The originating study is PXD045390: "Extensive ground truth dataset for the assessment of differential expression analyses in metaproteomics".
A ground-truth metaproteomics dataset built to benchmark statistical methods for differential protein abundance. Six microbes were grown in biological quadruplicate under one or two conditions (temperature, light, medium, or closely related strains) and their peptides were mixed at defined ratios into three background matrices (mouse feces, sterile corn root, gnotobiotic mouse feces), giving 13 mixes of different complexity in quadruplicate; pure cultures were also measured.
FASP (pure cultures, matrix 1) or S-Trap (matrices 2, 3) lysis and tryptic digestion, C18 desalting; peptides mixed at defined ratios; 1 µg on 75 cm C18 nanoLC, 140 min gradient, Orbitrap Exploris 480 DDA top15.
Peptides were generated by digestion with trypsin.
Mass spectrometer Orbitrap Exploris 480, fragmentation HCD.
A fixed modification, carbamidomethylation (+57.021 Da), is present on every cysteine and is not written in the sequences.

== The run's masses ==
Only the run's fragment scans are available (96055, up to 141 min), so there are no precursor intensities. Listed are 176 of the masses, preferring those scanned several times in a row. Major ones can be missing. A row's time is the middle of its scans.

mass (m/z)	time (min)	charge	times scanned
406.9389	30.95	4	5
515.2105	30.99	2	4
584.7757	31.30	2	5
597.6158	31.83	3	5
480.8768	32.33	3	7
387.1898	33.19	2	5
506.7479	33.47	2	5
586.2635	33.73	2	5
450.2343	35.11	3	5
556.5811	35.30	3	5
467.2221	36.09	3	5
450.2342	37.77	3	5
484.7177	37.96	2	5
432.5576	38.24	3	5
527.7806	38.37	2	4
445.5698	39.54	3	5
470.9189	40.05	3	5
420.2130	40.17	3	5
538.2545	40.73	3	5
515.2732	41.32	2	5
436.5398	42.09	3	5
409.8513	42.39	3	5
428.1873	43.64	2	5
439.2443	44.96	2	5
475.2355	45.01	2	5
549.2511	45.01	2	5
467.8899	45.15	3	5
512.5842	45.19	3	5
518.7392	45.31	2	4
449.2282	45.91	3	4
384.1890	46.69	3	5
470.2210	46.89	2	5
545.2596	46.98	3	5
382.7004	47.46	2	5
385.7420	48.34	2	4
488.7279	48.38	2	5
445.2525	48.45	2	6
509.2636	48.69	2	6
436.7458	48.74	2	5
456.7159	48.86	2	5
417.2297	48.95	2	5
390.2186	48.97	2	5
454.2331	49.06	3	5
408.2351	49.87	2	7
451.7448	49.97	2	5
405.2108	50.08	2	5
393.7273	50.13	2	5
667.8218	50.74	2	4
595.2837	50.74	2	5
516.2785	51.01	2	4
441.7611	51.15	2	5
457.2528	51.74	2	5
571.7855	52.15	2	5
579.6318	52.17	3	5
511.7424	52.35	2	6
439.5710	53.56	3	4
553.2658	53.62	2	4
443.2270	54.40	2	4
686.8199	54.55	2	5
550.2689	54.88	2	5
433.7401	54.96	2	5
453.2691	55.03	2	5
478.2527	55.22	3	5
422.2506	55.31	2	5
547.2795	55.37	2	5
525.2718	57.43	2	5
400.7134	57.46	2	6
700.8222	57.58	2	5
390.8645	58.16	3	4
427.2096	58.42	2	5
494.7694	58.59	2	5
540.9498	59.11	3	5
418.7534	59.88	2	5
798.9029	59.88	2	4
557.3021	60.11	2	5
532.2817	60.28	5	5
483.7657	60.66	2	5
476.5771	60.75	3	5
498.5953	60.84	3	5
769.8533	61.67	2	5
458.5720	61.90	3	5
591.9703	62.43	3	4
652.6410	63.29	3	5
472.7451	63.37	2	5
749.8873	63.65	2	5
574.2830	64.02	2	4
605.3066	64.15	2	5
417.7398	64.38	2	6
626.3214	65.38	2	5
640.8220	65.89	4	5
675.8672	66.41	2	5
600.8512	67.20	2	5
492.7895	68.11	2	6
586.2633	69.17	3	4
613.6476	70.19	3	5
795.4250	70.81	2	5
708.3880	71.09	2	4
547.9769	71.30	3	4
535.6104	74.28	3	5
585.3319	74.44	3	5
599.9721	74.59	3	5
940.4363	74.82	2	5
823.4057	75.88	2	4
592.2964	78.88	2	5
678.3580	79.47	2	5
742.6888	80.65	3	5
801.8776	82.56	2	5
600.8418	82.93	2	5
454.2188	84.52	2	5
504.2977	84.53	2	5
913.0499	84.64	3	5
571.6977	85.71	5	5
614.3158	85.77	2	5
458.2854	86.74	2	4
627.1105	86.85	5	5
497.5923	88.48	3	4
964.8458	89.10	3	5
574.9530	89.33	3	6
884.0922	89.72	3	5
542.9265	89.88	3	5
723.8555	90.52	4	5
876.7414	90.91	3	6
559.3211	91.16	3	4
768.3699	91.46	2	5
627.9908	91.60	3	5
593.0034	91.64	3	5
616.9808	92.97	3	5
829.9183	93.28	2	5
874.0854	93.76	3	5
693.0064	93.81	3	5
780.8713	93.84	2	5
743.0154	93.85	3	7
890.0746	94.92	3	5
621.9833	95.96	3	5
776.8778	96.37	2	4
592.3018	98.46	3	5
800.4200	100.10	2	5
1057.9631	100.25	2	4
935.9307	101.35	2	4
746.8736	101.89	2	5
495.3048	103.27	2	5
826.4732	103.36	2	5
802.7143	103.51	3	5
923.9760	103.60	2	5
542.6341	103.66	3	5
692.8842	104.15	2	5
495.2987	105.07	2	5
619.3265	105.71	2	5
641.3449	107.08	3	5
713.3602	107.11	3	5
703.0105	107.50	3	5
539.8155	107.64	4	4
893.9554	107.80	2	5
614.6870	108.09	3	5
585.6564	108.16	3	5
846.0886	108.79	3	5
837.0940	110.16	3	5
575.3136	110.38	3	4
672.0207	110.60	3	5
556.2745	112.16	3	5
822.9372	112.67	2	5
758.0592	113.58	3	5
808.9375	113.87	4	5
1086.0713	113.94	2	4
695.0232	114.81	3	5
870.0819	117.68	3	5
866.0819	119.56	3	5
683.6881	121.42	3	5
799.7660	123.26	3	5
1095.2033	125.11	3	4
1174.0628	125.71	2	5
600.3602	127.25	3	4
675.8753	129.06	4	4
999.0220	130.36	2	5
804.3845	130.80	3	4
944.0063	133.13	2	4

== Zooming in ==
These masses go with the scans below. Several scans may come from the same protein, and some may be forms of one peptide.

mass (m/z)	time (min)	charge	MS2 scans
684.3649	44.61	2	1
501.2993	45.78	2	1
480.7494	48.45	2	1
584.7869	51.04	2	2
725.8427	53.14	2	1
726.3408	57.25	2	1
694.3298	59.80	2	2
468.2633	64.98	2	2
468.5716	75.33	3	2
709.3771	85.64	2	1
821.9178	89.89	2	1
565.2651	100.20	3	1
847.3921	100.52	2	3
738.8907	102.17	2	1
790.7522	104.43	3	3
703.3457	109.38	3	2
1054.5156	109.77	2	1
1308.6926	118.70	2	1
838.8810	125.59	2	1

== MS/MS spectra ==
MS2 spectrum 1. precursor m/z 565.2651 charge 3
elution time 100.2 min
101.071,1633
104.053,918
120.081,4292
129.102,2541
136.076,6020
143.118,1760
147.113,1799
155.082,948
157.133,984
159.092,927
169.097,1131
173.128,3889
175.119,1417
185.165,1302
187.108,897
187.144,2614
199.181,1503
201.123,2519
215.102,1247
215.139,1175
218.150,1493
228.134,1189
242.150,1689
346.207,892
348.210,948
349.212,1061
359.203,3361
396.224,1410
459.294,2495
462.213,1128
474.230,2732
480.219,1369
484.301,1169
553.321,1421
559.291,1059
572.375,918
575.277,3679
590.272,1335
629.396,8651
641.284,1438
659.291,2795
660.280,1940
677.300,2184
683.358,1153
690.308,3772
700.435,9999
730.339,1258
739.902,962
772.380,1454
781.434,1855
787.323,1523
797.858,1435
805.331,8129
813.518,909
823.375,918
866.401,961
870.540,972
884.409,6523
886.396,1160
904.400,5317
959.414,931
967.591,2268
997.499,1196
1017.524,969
Identified fragments:
a1 101.071
immonium F 120.081
immonium W 159.092
y1 175.119
y3 359.203
b3 462.213
y4 474.230
y5 575.277
b4 590.272
b5-H2O 659.291
b5-NH3 660.280
b5 677.300
y6 690.308
b6-H2O 772.380
y7-H2O 787.323
y7 805.331
y8-H2O 886.396
y8 904.400
Call: QWFQSIVDDTDSPR (prob. 99%)
From: Ancillary SecYEG translocon subunit (RL3554, Q1MDD5, Rhizobium johnstonii)

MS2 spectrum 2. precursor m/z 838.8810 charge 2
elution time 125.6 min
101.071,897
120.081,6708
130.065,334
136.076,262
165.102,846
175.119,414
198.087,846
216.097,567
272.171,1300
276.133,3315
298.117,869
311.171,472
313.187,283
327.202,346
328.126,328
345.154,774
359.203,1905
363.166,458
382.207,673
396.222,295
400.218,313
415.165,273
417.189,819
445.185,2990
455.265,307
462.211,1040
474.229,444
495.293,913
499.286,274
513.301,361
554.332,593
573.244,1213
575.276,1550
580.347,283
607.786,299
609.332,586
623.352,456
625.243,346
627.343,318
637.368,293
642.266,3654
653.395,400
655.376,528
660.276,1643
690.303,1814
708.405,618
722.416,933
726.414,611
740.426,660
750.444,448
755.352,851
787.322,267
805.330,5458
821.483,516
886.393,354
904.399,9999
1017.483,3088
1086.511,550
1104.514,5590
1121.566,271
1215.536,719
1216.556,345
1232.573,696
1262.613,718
Relative to scan 1, the neutral mass is about 17.03 Da lighter. The peaks in common include scan 1's y1, y3, y4, y5, y6, y7 and y8. Shifted by that mass: scan 1's b3 to 445.185, b4 to 573.244, b5 to 660.276.
Identified fragments:
immonium Q 101.071
immonium F 120.081
y1 175.119
internal-QS-H2O 198.087
internal-QS 216.097
y2 272.171
internal-FQ 276.133
b2 298.117
internal-FQS-H2O 345.154
y3 359.203
internal-FQS 363.166
a3 417.189
b3 445.185
internal-WFQ 462.211
y4 474.229
b4 573.244
y5 575.276
y11-H2O++ 607.786
b5-H2O 642.266
b5 660.276
y6 690.303
b6-H2O 755.352
y7-H2O 787.322
y7 805.330
y8-H2O 886.393
y8 904.399
y9 1017.483
y10-H2O 1086.511
y10 1104.514
y11-NH3 1215.536
y11 1232.573
Call: [-17.0265]-QWFQSIVDDTDSPR (prob. 99%)
From: Ancillary SecYEG translocon subunit (RL3554, Q1MDD5, Rhizobium johnstonii)

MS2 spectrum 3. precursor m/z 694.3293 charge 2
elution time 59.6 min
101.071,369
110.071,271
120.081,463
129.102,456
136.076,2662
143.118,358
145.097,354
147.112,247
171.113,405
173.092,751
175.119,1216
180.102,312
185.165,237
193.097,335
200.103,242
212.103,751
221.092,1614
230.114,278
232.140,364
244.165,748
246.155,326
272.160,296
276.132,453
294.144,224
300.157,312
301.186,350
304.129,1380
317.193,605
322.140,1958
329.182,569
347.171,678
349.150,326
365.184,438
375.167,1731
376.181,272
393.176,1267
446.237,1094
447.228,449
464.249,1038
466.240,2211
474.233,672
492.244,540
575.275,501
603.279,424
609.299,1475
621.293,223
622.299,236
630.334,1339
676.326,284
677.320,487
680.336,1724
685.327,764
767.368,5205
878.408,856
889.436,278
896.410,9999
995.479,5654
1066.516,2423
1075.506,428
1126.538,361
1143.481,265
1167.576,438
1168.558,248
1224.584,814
Identified fragments:
immonium Y 136.076
internal-AV-CO 143.118
internal-TA-CO 145.097
internal-AV 171.113
internal-TA 173.092
y1 175.119
a2 193.097
internal-GTA-H2O 212.103
b2 221.092
internal-GTA 230.114
y2 246.155
internal-TAV 272.160
a3 294.144
internal-AVE 300.157
b3-H2O 304.129
y3 317.193
b3 322.140
internal-GTAV 329.182
a4 365.184
b4-H2O 375.167
b4 393.176
y4 446.237
a5 464.249
b5-H2O 474.233
b5 492.244
y11-H2O++ 575.275
b6-H2O 603.279
y5 609.299
b6 621.293
y6 680.336
precursor-H2O++ 685.327
y7 767.368
y8-H2O 878.408
y8 896.410
y9 995.479
y10 1066.516
y12 1224.584
Call: YGTAVESAYEAAR (prob. 99%)
From: ATP-binding component of ABC transporter (RL4018, Q1MC24, Rhizobium johnstonii)

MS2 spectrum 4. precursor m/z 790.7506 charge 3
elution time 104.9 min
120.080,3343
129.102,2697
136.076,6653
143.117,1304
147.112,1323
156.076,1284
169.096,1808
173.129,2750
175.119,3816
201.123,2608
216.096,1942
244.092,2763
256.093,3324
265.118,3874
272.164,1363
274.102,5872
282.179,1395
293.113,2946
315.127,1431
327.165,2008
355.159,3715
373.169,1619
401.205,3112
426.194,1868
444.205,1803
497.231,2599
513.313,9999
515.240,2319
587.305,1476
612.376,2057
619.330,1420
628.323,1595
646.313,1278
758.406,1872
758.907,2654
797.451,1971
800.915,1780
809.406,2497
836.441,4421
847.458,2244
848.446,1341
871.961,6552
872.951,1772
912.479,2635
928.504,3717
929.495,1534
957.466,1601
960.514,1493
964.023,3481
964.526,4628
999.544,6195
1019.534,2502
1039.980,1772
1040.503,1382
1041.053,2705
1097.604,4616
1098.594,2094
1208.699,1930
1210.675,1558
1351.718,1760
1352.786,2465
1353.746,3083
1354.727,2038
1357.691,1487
Identified fragments:
immonium F 120.080
internal-PA 169.096
internal-TV-CO 173.129
y1 175.119
internal-TV 201.123
internal-NE-CO 216.096
internal-NE 244.092
b3-H2O 256.093
b3 274.102
b4-H2O 355.159
b4 373.169
b5-H2O 426.194
b5 444.205
b6-H2O 497.231
y5 513.313
b6 515.240
y6 612.376
b7 628.323
y8 797.451
y15++ 800.915
y16++ 836.441
y17++ 871.961
y9 912.479
y18++ 928.504
y19++ 964.023
y19++ 13C 964.526
y20++ 999.544
b22-NH3++ 1040.503
y11 1097.604
y12 1210.675
Call: GDTVAAIAAFNEIGKDNAVPAAVR (prob. 99%)
From: Ancillary SecYEG translocon subunit (RL3554, Q1MDD5, Rhizobium johnstonii)

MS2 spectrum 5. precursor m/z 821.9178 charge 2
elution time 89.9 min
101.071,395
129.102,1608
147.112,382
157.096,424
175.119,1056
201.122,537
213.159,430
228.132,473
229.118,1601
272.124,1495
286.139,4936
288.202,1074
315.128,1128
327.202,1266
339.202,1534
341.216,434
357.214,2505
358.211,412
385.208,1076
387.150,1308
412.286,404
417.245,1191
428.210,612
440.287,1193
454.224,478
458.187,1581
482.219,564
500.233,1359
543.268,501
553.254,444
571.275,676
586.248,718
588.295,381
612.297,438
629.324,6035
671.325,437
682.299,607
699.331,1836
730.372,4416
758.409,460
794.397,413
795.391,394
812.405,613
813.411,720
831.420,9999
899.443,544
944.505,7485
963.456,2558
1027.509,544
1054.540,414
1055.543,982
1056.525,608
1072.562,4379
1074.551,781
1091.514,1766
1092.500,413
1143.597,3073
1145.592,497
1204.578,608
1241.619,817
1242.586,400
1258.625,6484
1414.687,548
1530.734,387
Identified fragments:
immonium Q 101.071
internal-GV-CO 129.102
internal-GV 157.096
y1 175.119
a2 201.122
b2 229.118
internal-DGV 272.124
b3 286.139
y2 288.202
internal-DAQ 315.128
a4 357.214
b4 385.208
internal-DGVD 387.150
y3 417.245
internal-DAQL 428.210
b5-H2O 482.219
b5 500.233
b6 571.275
y5-NH3 612.297
y5 629.324
b7-NH3 682.299
b7 699.331
y6 730.372
b8-H2O 794.397
b8-NH3 795.391
precursor-NH3++ 813.411
y7 831.420
y8 944.505
y9-NH3 1055.543
y9 1072.562
y10 1143.597
y11 1258.625
Call: IDGVDAQLTTPDELR (prob. 99%)
From: ATP-binding component of ABC transporter (RL4018, Q1MC24, Rhizobium johnstonii)

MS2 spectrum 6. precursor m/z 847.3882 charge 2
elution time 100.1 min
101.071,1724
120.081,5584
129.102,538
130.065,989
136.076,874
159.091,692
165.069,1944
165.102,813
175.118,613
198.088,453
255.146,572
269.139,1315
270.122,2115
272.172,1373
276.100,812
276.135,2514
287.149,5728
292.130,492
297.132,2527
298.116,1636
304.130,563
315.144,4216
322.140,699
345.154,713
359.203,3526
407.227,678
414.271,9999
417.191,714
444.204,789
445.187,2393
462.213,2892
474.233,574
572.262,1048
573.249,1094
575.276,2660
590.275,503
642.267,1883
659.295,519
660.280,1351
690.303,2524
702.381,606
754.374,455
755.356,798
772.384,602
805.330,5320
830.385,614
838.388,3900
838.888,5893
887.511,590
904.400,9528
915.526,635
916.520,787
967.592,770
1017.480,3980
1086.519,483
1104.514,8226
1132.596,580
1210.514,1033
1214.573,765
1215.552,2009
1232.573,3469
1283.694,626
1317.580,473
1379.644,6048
Same neutral mass as scan 1, in a different charge state and at about the same time. Recurring here: scan 1's b4, y1, y3, y4, y5, y6, y7 and y8.
Identified fragments:
a1 101.071
immonium F 120.081
immonium W 159.091
y1 175.118
y2-NH3 255.146
y2 272.172
internal-FQ 276.135
a2 287.149
b2-H2O 297.132
b2-NH3 298.116
b2 315.144
y3 359.203
b3-H2O 444.204
b3-NH3 445.187
b3 462.213
y4 474.233
b4-H2O 572.262
b4-NH3 573.249
y5 575.276
b4 590.275
b5-H2O 659.295
b5-NH3 660.280
y6 690.303
b6-H2O 772.384
y7 805.330
precursor-H2O++ 838.388
precursor-NH3++ 838.888
y8 904.400
y9 1017.480
y10 1104.514
y11-H2O 1214.573
y11-NH3 1215.552
y11 1232.573
b11-H2O 1317.580
y12 1379.644
Call: QWFQSIVDDTDSPR (prob. 90%)
From: Ancillary SecYEG translocon subunit (RL3554, Q1MDD5, Rhizobium johnstonii)

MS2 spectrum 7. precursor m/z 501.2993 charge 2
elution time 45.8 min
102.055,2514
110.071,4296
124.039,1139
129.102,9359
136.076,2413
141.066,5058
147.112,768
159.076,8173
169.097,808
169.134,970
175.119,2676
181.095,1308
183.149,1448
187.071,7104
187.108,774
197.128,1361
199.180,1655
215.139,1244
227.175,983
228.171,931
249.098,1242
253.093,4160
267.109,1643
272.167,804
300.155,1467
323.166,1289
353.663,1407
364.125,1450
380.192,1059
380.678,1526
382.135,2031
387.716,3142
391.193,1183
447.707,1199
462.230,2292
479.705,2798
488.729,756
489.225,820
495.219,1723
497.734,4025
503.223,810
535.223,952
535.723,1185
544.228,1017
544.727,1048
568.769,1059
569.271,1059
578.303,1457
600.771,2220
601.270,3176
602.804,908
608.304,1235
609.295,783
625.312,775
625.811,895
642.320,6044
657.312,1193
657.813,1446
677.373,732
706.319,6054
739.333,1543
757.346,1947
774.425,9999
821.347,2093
Identified fragments:
y1 175.119
b2 228.171
y7++ 387.716
y5 578.303
y6 677.373
y7 774.425
Call: KVPVQFGAR (prob. 90%)
From: Transmembrane protein (pRL110385, Q1M601, Rhizobium johnstonii)
Likely co-fragmented peptide: GEILEHDPM[+15.9949]ASER, charge 3, m/z 500.56; its peaks: b2 187.071, b3 300.155, y3 391.193, y4 462.230, y6 706.319, y7 821.347

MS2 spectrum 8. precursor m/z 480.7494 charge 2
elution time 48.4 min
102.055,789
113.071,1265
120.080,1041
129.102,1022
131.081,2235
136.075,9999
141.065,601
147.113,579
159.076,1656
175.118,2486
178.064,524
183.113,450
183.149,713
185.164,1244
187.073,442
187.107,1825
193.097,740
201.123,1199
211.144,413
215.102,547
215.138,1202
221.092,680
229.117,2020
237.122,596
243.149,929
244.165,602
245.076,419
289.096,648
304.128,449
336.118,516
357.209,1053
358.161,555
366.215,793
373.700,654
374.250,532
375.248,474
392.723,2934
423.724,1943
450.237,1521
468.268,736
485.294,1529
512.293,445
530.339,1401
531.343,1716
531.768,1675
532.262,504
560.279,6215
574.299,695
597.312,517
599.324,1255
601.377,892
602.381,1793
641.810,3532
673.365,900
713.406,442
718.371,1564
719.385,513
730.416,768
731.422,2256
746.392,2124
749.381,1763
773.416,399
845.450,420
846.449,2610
Identified fragments:
immonium F 120.080
y1 175.118
a2 187.107
b2 215.102
y6++ 373.700
y4 512.293
y5 599.324
y6 746.392
Call: DVFSHVTR (prob. 90%)
From: ATP-binding component of ABC transporter (RL4018, Q1MC24, Rhizobium johnstonii)

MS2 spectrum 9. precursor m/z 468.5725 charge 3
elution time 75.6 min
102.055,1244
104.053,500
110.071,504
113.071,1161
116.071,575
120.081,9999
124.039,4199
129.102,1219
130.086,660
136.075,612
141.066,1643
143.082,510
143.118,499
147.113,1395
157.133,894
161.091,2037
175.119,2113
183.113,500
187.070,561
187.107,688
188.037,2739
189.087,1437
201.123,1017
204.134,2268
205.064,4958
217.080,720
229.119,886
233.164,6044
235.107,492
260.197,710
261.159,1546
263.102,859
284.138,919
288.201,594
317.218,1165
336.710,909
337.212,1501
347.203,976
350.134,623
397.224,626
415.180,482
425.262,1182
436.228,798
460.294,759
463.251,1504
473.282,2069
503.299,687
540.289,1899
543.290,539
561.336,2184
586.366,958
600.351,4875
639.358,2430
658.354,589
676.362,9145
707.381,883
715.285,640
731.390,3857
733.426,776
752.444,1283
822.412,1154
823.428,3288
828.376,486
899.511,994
Identified fragments:
immonium E 102.055
immonium H 110.071
immonium F 120.081
a2 161.091
y1 175.119
b2 189.087
y2 288.201
y3 425.262
y4 540.289
y9++ 543.290
y5 639.358
y6 752.444
y7 899.511
Call: TSEGEFLVDHLR as its M+1 isotope (prob. 90%)
Likely co-fragmented peptide: GM[+15.9949]MPWIGK, charge 2, m/z 468.23; its peaks: y1 147.113, y2 204.134, b2 205.064, y3 317.218, y4 503.299, y5 600.351, y6 731.390

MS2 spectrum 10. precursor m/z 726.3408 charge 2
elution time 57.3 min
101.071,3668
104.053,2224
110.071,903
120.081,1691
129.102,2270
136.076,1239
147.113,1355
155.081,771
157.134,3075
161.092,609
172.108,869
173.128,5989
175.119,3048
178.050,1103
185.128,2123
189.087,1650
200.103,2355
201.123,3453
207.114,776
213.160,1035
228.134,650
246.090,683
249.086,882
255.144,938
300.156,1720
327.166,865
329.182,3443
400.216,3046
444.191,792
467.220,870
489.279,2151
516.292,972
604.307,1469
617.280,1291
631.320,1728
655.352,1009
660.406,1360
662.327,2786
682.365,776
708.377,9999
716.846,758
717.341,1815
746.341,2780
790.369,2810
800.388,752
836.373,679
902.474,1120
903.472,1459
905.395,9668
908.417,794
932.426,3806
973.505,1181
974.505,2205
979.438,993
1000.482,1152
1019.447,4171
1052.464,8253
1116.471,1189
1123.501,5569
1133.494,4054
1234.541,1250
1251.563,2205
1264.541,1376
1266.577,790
Identified fragments:
immonium Q 101.071
immonium F 120.081
internal-QA-CO 172.108
a2 173.128
y1 175.119
internal-QA 200.103
b2 201.123
internal-VQ 228.134
b3 329.182
b4 400.216
y5 489.279
y6 604.307
y12-H2O++ 617.280
precursor-H2O++ 717.341
y8 790.369
y9 905.395
y10 1052.464
y11 1123.501
y12-NH3 1234.541
y12 1251.563
Call: TVQAFN[+0.9840]GEDAAATR (prob. 99%)
From: ATP-binding component of ABC transporter (RL4018, Q1MC24, Rhizobium johnstonii)

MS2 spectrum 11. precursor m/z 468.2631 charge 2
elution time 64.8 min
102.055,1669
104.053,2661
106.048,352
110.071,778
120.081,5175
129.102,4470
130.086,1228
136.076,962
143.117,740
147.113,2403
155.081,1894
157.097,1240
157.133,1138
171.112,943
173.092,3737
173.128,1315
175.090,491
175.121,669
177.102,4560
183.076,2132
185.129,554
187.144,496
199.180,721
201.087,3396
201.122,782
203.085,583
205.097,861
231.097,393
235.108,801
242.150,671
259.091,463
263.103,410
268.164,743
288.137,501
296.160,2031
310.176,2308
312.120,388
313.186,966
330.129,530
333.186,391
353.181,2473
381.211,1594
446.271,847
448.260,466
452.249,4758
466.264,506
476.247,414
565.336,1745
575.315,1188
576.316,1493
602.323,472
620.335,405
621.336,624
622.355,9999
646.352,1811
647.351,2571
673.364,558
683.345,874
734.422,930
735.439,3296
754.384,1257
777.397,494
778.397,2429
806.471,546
Identified fragments:
a1 102.055
y1-H2O 129.102
y1-NH3 130.086
immonium Y 136.076
internal-LG-CO 143.117
y1 147.113
internal-AL-CO 157.133
internal-LG 171.112
a2 173.092
b2-H2O 183.076
internal-AL 185.129
b2 201.087
internal-AY 235.108
internal-ALG 242.150
b3-H2O 296.160
y2 310.176
internal-GLAA 313.186
b4-H2O 353.181
y3 381.211
y4 452.249
b5-H2O 466.264
y5 565.336
y6 622.355
y7 735.439
y8 806.471
Call: EALGLAAYK (prob. 99%)
From: Ancillary SecYEG translocon subunit (RL3554, Q1MDD5, Rhizobium johnstonii)
Likely co-fragmented peptide: GVMAELTGR, charge 2, m/z 467.24; its peaks: b2 157.097, y1 175.121, b3 288.137, y3 333.186, y4 446.271, y5 575.315, y6 646.352

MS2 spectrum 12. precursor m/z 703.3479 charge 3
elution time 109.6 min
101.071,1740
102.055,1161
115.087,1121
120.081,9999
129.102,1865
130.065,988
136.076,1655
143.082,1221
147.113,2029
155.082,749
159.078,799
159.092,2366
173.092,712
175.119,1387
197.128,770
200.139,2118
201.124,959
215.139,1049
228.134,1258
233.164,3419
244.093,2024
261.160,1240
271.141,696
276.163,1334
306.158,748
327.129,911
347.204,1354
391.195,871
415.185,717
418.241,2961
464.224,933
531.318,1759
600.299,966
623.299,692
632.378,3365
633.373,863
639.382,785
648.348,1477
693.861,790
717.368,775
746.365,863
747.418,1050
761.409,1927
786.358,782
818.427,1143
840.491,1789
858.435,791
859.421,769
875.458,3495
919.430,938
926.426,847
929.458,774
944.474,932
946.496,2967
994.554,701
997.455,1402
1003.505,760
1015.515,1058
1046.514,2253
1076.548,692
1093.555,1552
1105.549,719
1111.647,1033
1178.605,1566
Identified fragments:
immonium Q 101.071
immonium E 102.055
a2 115.087
immonium F 120.081
b2 143.082
internal-AT-H2O 155.082
internal-AS 159.078
internal-AT 173.092
y1 175.119
internal-TL-H2O 197.128
internal-TL 215.139
internal-QD 244.093
b3 271.141
y2 276.163
y3 347.204
y4 418.241
y5 531.318
b6 600.299
y6 632.378
y15-NH3++ 746.365
y7 761.409
b8 786.358
y8-NH3 858.435
y8 875.458
b10-H2O 926.426
y9-NH3 929.458
y9 946.496
b11-H2O 997.455
y10-NH3 1076.548
y10 1093.555
Call: AAQDTLADASAFANETIAATR (prob. 99%)
From: ATP-binding component of ABC transporter (RL4018, Q1MC24, Rhizobium johnstonii)

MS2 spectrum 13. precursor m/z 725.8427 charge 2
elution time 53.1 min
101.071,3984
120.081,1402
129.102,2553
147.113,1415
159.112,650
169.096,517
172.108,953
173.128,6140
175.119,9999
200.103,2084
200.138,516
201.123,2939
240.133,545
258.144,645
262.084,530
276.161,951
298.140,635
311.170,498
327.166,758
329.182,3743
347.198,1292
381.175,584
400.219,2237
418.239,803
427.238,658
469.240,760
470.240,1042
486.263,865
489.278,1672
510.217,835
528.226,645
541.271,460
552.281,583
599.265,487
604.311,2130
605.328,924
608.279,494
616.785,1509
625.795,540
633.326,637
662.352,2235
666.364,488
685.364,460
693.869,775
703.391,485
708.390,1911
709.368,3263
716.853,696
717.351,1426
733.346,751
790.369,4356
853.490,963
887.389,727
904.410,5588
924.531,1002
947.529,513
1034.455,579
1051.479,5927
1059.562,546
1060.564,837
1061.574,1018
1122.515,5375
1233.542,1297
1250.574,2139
Compared with scan 10, this peptide measures about 1.00 Da lighter. Recurring here: that scan's b2, b3, b4, y1, y5 and y8. Moved by the same mass: that scan's y9 to 904.410, y10 to 1051.479, y11 to 1122.515, y12 to 1250.574.
Identified fragments:
immonium Q 101.071
immonium F 120.081
internal-QA-CO 172.108
a2 173.128
y1 175.119
internal-QA 200.103
b2 201.123
b3-H2O 311.170
b3 329.182
b4 400.219
y4 418.239
y5 489.278
y12-H2O++ 616.785
y12++ 625.795
y7 733.346
y8 790.369
y9-NH3 887.389
y9 904.410
y10-NH3 1034.455
y10 1051.479
y11 1122.515
y12-NH3 1233.542
y12 1250.574
Call: TVQAFNGEDAAATR (prob. 90%)
From: ATP-binding component of ABC transporter (RL4018, Q1MC24, Rhizobium johnstonii)

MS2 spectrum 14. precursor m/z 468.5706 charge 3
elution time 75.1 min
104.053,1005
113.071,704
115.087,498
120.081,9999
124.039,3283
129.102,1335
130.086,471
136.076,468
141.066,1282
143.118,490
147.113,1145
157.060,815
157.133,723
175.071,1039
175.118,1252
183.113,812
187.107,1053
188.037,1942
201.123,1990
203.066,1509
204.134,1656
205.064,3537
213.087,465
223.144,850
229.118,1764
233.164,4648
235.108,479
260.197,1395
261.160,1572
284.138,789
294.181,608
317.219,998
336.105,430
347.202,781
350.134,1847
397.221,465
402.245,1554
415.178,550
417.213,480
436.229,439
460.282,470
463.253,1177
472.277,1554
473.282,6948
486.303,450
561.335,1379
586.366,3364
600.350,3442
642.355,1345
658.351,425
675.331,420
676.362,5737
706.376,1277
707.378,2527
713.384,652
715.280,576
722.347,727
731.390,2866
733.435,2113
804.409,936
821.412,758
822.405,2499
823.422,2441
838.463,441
Identified fragments:
immonium M 104.053
y1-H2O 129.102
y1-NH3 130.086
y1 147.113
y2-NH3 187.107
y2 204.134
y5 463.253
b6 715.280
Call: AHMM[+15.9949]LDLITASGK (prob. 25%) or AHM[+15.9949]MLDLITASGK (prob. 20%) or DLALEMANRGEGK (prob. 10%)
From: Ancillary SecYEG translocon subunit (RL3554, Q1MDD5, Rhizobium johnstonii), if the peptide is right
Likely co-fragmented peptide: SDFLALNR, charge 2, m/z 468.25; its peaks: y1 175.118, b2 203.066, b3 350.134, y3 402.245, y4 473.282, y5 586.366, y6 733.435

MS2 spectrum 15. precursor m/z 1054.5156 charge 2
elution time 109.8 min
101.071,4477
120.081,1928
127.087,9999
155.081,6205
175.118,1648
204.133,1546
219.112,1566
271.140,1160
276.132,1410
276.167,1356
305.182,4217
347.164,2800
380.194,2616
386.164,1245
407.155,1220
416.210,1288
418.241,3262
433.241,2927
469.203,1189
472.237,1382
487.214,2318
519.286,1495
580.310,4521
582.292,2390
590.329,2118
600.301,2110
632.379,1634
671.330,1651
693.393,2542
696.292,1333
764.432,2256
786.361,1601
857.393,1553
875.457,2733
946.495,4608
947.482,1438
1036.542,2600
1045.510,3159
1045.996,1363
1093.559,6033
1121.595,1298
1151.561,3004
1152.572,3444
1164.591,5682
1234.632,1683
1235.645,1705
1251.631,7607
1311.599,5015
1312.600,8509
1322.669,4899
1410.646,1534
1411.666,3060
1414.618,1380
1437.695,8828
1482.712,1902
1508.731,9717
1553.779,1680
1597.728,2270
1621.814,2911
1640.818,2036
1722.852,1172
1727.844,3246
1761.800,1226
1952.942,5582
Same neutral mass as scan 12, at another charge and at about the same time. Recurring here: that scan's b8, y1, y2, y4, y6, y8, y9 and y10.
Identified fragments:
immonium Q 101.071
immonium F 120.081
y1 175.118
internal-AF 219.112
b3 271.140
y2 276.167
b4 386.164
y4 418.241
b5-H2O 469.203
b5 487.214
b6-H2O 582.292
b6 600.301
y6 632.379
b7 671.330
b8 786.361
b9 857.393
y8 875.457
y9 946.495
precursor-H2O++ 1045.510
precursor-NH3++ 1045.996
y10 1093.559
y11 1164.591
y12 1251.631
y13 1322.669
y14 1437.695
y15 1508.731
y16 1621.814
y17 1722.852
Call: AAQDTLADASAFANETIAATR (prob. 99%)
From: ATP-binding component of ABC transporter (RL4018, Q1MC24, Rhizobium johnstonii)

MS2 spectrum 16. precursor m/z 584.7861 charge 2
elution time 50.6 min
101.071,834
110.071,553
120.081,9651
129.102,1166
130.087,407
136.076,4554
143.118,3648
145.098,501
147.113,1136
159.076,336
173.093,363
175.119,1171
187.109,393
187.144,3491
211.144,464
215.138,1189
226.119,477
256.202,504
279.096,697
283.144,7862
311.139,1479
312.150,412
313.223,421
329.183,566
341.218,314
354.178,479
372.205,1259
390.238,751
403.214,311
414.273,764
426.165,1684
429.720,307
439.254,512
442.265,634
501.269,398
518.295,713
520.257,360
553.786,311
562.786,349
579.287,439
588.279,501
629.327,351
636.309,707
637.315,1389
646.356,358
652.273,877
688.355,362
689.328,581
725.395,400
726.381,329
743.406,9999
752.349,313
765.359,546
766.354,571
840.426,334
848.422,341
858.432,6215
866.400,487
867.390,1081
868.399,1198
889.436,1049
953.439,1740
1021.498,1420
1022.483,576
Identified fragments:
immonium Q 101.071
immonium F 120.081
y1-H2O 129.102
y1-NH3 130.087
immonium Y 136.076
y1 147.113
internal-SV 187.109
internal-PQ 226.119
internal-YD 279.096
a2 283.144
b2 311.139
internal-PQQ 354.178
y7++ 372.205
y4 390.238
b3 426.165
y8++ 429.720
y5-NH3 501.269
y5 518.295
y6-NH3 629.327
y6 646.356
y7-H2O 725.395
y7-NH3 726.381
y7 743.406
y8-H2O 840.426
y8 858.432
y9 1021.498
Call: FYDPQQGSVK (prob. 99%)
From: ATP-binding component of ABC transporter (RL4018, Q1MC24, Rhizobium johnstonii)

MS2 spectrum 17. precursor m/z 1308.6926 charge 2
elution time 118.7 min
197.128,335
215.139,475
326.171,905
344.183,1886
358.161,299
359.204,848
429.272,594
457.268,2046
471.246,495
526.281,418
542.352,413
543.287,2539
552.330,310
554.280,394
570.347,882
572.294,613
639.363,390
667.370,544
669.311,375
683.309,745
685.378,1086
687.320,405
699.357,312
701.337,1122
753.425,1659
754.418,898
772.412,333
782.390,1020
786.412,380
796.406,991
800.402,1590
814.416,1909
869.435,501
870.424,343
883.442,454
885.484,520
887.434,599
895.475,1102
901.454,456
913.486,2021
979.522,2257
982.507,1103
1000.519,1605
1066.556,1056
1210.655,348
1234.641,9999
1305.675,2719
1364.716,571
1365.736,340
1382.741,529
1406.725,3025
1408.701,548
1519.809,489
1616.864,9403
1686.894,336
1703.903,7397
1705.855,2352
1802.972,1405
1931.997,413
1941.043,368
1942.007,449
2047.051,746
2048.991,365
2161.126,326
Identified fragments:
b2-H2O 197.128
b2 215.139
b3-H2O 326.171
b3 344.183
internal-LDE 358.161
y3 359.204
a4 429.272
b4 457.268
internal-EILD 471.246
a5 542.352
y5 543.287
b5 570.347
b6-H2O 667.370
b6 685.378
y7 753.425
b7-H2O 796.406
b7 814.416
b8-H2O 895.475
b8 913.486
y9 979.522
b9-H2O 982.507
b9 1000.519
y10 1066.556
b11 1210.655
y12 1234.641
y13 1305.675
b13-H2O 1364.716
b13 1382.741
y14 1406.725
y15 1519.809
y16 1616.864
y17 1703.903
y18 1802.972
y19 1931.997
y20 2047.051
Call: LTEILDEVSPITAPASPEPLPSPSR (prob. 50%) or LTELLDEVSPITAPASPEPLPSPSR (prob. 50%)
From: ATP-binding component of ABC transporter (RL4018, Q1MC24, Rhizobium johnstonii)

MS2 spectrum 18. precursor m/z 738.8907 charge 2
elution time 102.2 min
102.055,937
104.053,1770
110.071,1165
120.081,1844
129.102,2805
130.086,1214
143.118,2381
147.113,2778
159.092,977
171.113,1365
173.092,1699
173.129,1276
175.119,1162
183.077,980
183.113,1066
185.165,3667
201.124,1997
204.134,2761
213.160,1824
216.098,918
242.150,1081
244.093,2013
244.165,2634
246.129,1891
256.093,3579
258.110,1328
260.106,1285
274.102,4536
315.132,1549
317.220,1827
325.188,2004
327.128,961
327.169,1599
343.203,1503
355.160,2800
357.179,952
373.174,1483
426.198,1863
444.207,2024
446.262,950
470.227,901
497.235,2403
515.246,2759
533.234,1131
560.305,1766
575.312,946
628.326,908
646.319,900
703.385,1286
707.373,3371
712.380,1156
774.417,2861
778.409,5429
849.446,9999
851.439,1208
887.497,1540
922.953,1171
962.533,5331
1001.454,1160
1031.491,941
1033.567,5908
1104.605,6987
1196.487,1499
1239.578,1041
Relative to scan 4, this peptide measures about 893.46 Da lighter. Recurring here: scan 4's b3, b4, b5, b6 and b7. Shifted by that mass: scan 4's y11 to 204.134 (y2 here), y12 to 317.220 (y3 here).
Identified fragments:
immonium E 102.055
immonium F 120.081
y1-H2O 129.102
y1-NH3 130.086
internal-VA-CO 143.118
y1 147.113
internal-VA 171.113
internal-TV-CO 173.129
internal-TV-H2O 183.113
internal-TV 201.124
y2 204.134
internal-NE-CO 216.098
internal-VAA 242.150
internal-NE 244.093
b3-H2O 256.093
b3 274.102
y3 317.220
b4-H2O 355.160
internal-NEI 357.179
b4 373.174
b5-H2O 426.198
b5 444.207
y4 446.262
b6-H2O 497.235
b6 515.246
y5 560.305
b7 628.326
y6 707.373
y7 778.409
y8 849.446
y9 962.533
y10 1033.567
y11 1104.605
Call: GDTVAAIAAFNEIGK (prob. 99%)
From: Ancillary SecYEG translocon subunit (RL3554, Q1MDD5, Rhizobium johnstonii)
Likely co-fragmented peptide: EAGIGSSSHSADDILAQLM[+15.9949]APK, charge 3, m/z 738.69; its peaks: y2 244.165, b3 258.110, y6 703.385, y7 774.417, y8 887.497

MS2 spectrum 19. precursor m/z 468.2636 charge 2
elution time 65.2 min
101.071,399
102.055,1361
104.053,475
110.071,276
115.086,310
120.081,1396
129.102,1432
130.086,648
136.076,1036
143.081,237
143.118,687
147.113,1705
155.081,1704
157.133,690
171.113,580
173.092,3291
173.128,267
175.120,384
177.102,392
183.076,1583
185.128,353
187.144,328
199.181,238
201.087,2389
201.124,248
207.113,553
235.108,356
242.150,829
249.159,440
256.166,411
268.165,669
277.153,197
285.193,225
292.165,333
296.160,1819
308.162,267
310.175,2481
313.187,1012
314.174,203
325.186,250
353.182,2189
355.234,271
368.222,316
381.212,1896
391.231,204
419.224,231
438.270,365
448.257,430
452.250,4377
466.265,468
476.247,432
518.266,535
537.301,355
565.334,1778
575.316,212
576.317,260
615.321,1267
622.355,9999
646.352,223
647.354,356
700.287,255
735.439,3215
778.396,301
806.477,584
The same precursor as scan 11 and at about the same time. Recurring here: scan 11's y1, y2, y3, y4, y5, y6, y7 and y8.
Identified fragments:
a1 102.055
internal-AA-CO 115.086
y1-H2O 129.102
y1-NH3 130.086
immonium Y 136.076
internal-AA 143.081
internal-LG-CO 143.118
y1 147.113
internal-AL-CO 157.133
internal-LG 171.113
a2 173.092
b2-H2O 183.076
internal-AL 185.128
b2 201.087
internal-AY-CO 207.113
internal-AY 235.108
internal-ALG 242.150
internal-LAA 256.166
y2-H2O 292.165
b3-H2O 296.160
y2 310.175
internal-GLAA 313.187
b3 314.174
b4-H2O 353.182
internal-ALGL 355.234
y7++ 368.222
y3 381.212
y4 452.250
b5-H2O 466.265
b6-H2O 537.301
y5 565.334
y6 622.355
y7 735.439
y8 806.477
Call: EALGLAAYK (prob. 99%)
From: Ancillary SecYEG translocon subunit (RL3554, Q1MDD5, Rhizobium johnstonii)

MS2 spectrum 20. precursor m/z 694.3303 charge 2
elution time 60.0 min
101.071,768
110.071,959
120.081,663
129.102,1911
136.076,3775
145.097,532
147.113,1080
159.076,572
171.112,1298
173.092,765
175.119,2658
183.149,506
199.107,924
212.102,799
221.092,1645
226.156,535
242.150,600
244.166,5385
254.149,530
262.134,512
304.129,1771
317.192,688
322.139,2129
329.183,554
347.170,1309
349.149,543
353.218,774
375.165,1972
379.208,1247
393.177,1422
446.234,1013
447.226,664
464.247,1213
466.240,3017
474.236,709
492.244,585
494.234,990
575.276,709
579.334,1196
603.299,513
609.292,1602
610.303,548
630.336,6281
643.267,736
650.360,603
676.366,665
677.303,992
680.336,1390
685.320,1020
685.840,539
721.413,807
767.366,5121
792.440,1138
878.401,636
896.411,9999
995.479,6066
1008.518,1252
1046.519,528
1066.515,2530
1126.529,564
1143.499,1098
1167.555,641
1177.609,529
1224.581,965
The same precursor as scan 3 and at about the same time. Shared peaks include scan 3's y4, y5, y6, y7, y8, y9, y10 and y12.
Identified fragments:
immonium Y 136.076
internal-TA-CO 145.097
internal-GT 159.076
internal-AV 171.112
internal-TA 173.092
y1 175.119
b2 221.092
b3-H2O 304.129
y3 317.192
b3 322.139
internal-GTAV 329.183
b4-H2O 375.165
b4 393.177
y4 446.234
a5 464.247
b5-H2O 474.236
b5 492.244
y11-H2O++ 575.276
y5 609.292
y6 680.336
precursor-H2O++ 685.320
y7 767.366
y8-H2O 878.401
y8 896.411
y9 995.479
y10 1066.515
y11 1167.555
y12 1224.581
Call: YGTAVESAYEAAR (prob. 99%)
From: ATP-binding component of ABC transporter (RL4018, Q1MC24, Rhizobium johnstonii)

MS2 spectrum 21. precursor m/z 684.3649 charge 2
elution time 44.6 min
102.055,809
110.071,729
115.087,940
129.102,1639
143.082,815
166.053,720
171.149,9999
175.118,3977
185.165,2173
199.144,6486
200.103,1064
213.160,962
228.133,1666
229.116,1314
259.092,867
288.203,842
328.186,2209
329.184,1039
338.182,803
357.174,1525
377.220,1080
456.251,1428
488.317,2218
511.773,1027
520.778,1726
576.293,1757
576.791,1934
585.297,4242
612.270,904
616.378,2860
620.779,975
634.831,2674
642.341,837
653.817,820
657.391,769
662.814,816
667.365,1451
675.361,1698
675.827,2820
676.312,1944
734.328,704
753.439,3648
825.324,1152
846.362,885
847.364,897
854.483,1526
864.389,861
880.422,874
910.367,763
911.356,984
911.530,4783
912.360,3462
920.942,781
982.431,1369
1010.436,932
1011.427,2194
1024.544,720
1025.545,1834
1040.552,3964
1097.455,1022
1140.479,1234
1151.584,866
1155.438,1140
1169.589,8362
Identified fragments:
immonium E 102.055
immonium H 110.071
a2 171.149
y1 175.118
b2 199.144
internal-VE 229.116
internal-EE 259.092
y2 288.203
b3 328.186
internal-QSL 329.184
y6++ 377.220
y8++ 456.251
y4 488.317
y9-H2O++ 511.773
y9++ 520.778
y10-H2O++ 576.293
y10-NH3++ 576.791
y10++ 585.297
y5 616.378
y11++ 634.831
precursor-H2O++ 675.361
y6 753.439
y7 854.483
b8 880.422
y9 1040.552
y10-H2O 1151.584
y10 1169.589
Call: VVEEGTHQSLIR (prob. 99%)
From: ATP-binding component of ABC transporter (RL4018, Q1MC24, Rhizobium johnstonii)

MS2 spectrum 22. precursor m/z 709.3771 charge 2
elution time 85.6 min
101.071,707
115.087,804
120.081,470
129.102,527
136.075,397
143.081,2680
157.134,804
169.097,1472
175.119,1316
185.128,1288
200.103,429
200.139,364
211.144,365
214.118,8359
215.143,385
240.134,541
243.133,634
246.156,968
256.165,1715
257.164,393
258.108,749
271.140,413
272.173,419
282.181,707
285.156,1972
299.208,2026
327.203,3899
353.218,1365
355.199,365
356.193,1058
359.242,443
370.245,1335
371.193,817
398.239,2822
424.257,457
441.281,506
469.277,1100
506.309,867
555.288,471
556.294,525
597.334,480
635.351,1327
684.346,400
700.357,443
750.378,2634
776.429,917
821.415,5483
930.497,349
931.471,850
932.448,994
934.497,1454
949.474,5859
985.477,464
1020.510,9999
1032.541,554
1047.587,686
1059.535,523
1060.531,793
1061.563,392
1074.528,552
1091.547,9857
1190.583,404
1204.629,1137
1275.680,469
Identified fragments:
immonium Q 101.071
a2 115.087
immonium F 120.081
b2 143.081
internal-AL-CO 157.134
y1 175.119
internal-AL 185.128
internal-AQ 200.103
b3 214.118
y2 246.156
internal-AAL 256.165
internal-AAQ 271.140
a4 299.208
b4 327.203
y3 359.242
a5 370.245
b5 398.239
a6 441.281
b6 469.277
y4 506.309
b7 597.334
y5 635.351
y6 750.378
y7 821.415
y8-H2O 931.471
y8-NH3 932.448
y8 949.474
y9 1020.510
y10-NH3 1074.528
y10 1091.547
y11 1204.629
y12 1275.680
Call: AAALAAQADEFIAR (prob. 99%)
From: ATP-binding component of ABC transporter (RL4018, Q1MC24, Rhizobium johnstonii)

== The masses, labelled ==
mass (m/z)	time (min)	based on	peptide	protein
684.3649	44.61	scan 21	VVEEGTHQSLIR	ATP-binding component of ABC transporter (Q1MC24)
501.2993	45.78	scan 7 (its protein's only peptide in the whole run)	KVPVQFGAR	Transmembrane protein (Q1M601) (rests on one peptide)
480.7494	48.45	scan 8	DVFSHVTR	ATP-binding component of ABC transporter (Q1MC24)
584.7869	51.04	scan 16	FYDPQQGSVK	ATP-binding component of ABC transporter (Q1MC24)
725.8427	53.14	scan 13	TVQAFNGEDAAATR	ATP-binding component of ABC transporter (Q1MC24)
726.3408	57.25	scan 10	TVQAFN[+0.9840]GEDAAATR	ATP-binding component of ABC transporter (Q1MC24)
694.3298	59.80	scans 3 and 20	YGTAVESAYEAAR	ATP-binding component of ABC transporter (Q1MC24)
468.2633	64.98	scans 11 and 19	EALGLAAYK	Ancillary SecYEG translocon subunit (Q1MDD5)
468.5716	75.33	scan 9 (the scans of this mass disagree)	TSEGEFLVDHLR as its M+1 isotope	-
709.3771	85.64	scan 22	AAALAAQADEFIAR	ATP-binding component of ABC transporter (Q1MC24)
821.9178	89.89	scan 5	IDGVDAQLTTPDELR	ATP-binding component of ABC transporter (Q1MC24)
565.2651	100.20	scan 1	QWFQSIVDDTDSPR	Ancillary SecYEG translocon subunit (Q1MDD5)
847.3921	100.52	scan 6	QWFQSIVDDTDSPR	Ancillary SecYEG translocon subunit (Q1MDD5)
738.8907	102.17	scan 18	GDTVAAIAAFNEIGK	Ancillary SecYEG translocon subunit (Q1MDD5)
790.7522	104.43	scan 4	GDTVAAIAAFNEIGKDNAVPAAVR	Ancillary SecYEG translocon subunit (Q1MDD5)
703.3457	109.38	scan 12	AAQDTLADASAFANETIAATR	ATP-binding component of ABC transporter (Q1MC24)
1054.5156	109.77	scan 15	AAQDTLADASAFANETIAATR	ATP-binding component of ABC transporter (Q1MC24)
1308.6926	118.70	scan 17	LTEILDEVSPITAPASPEPLPSPSR (I or L uncertain)	ATP-binding component of ABC transporter (Q1MC24)
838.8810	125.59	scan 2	[-17.0265]-QWFQSIVDDTDSPR	Ancillary SecYEG translocon subunit (Q1MDD5)

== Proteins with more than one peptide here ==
- Scans 1, 2, 4, 6, 11, 18 and 19: 4 peptides of Ancillary SecYEG translocon subunit (RL3554, Q1MDD5, Rhizobium johnstonii). These scans cover residues 110-133, 173-181 and 190-203 of its 227 residues. Scan 14 may belong here too.
- Scans 3, 5, 8, 10, 12, 13, 15, 16, 17, 20, 21 and 22: 9 peptides of ATP-binding component of ABC transporter (RL4018, Q1MC24, Rhizobium johnstonii). These scans cover residues 108-115, 200-247, 323-347, 401-425, 460-473 and 564-575 of its 600 residues.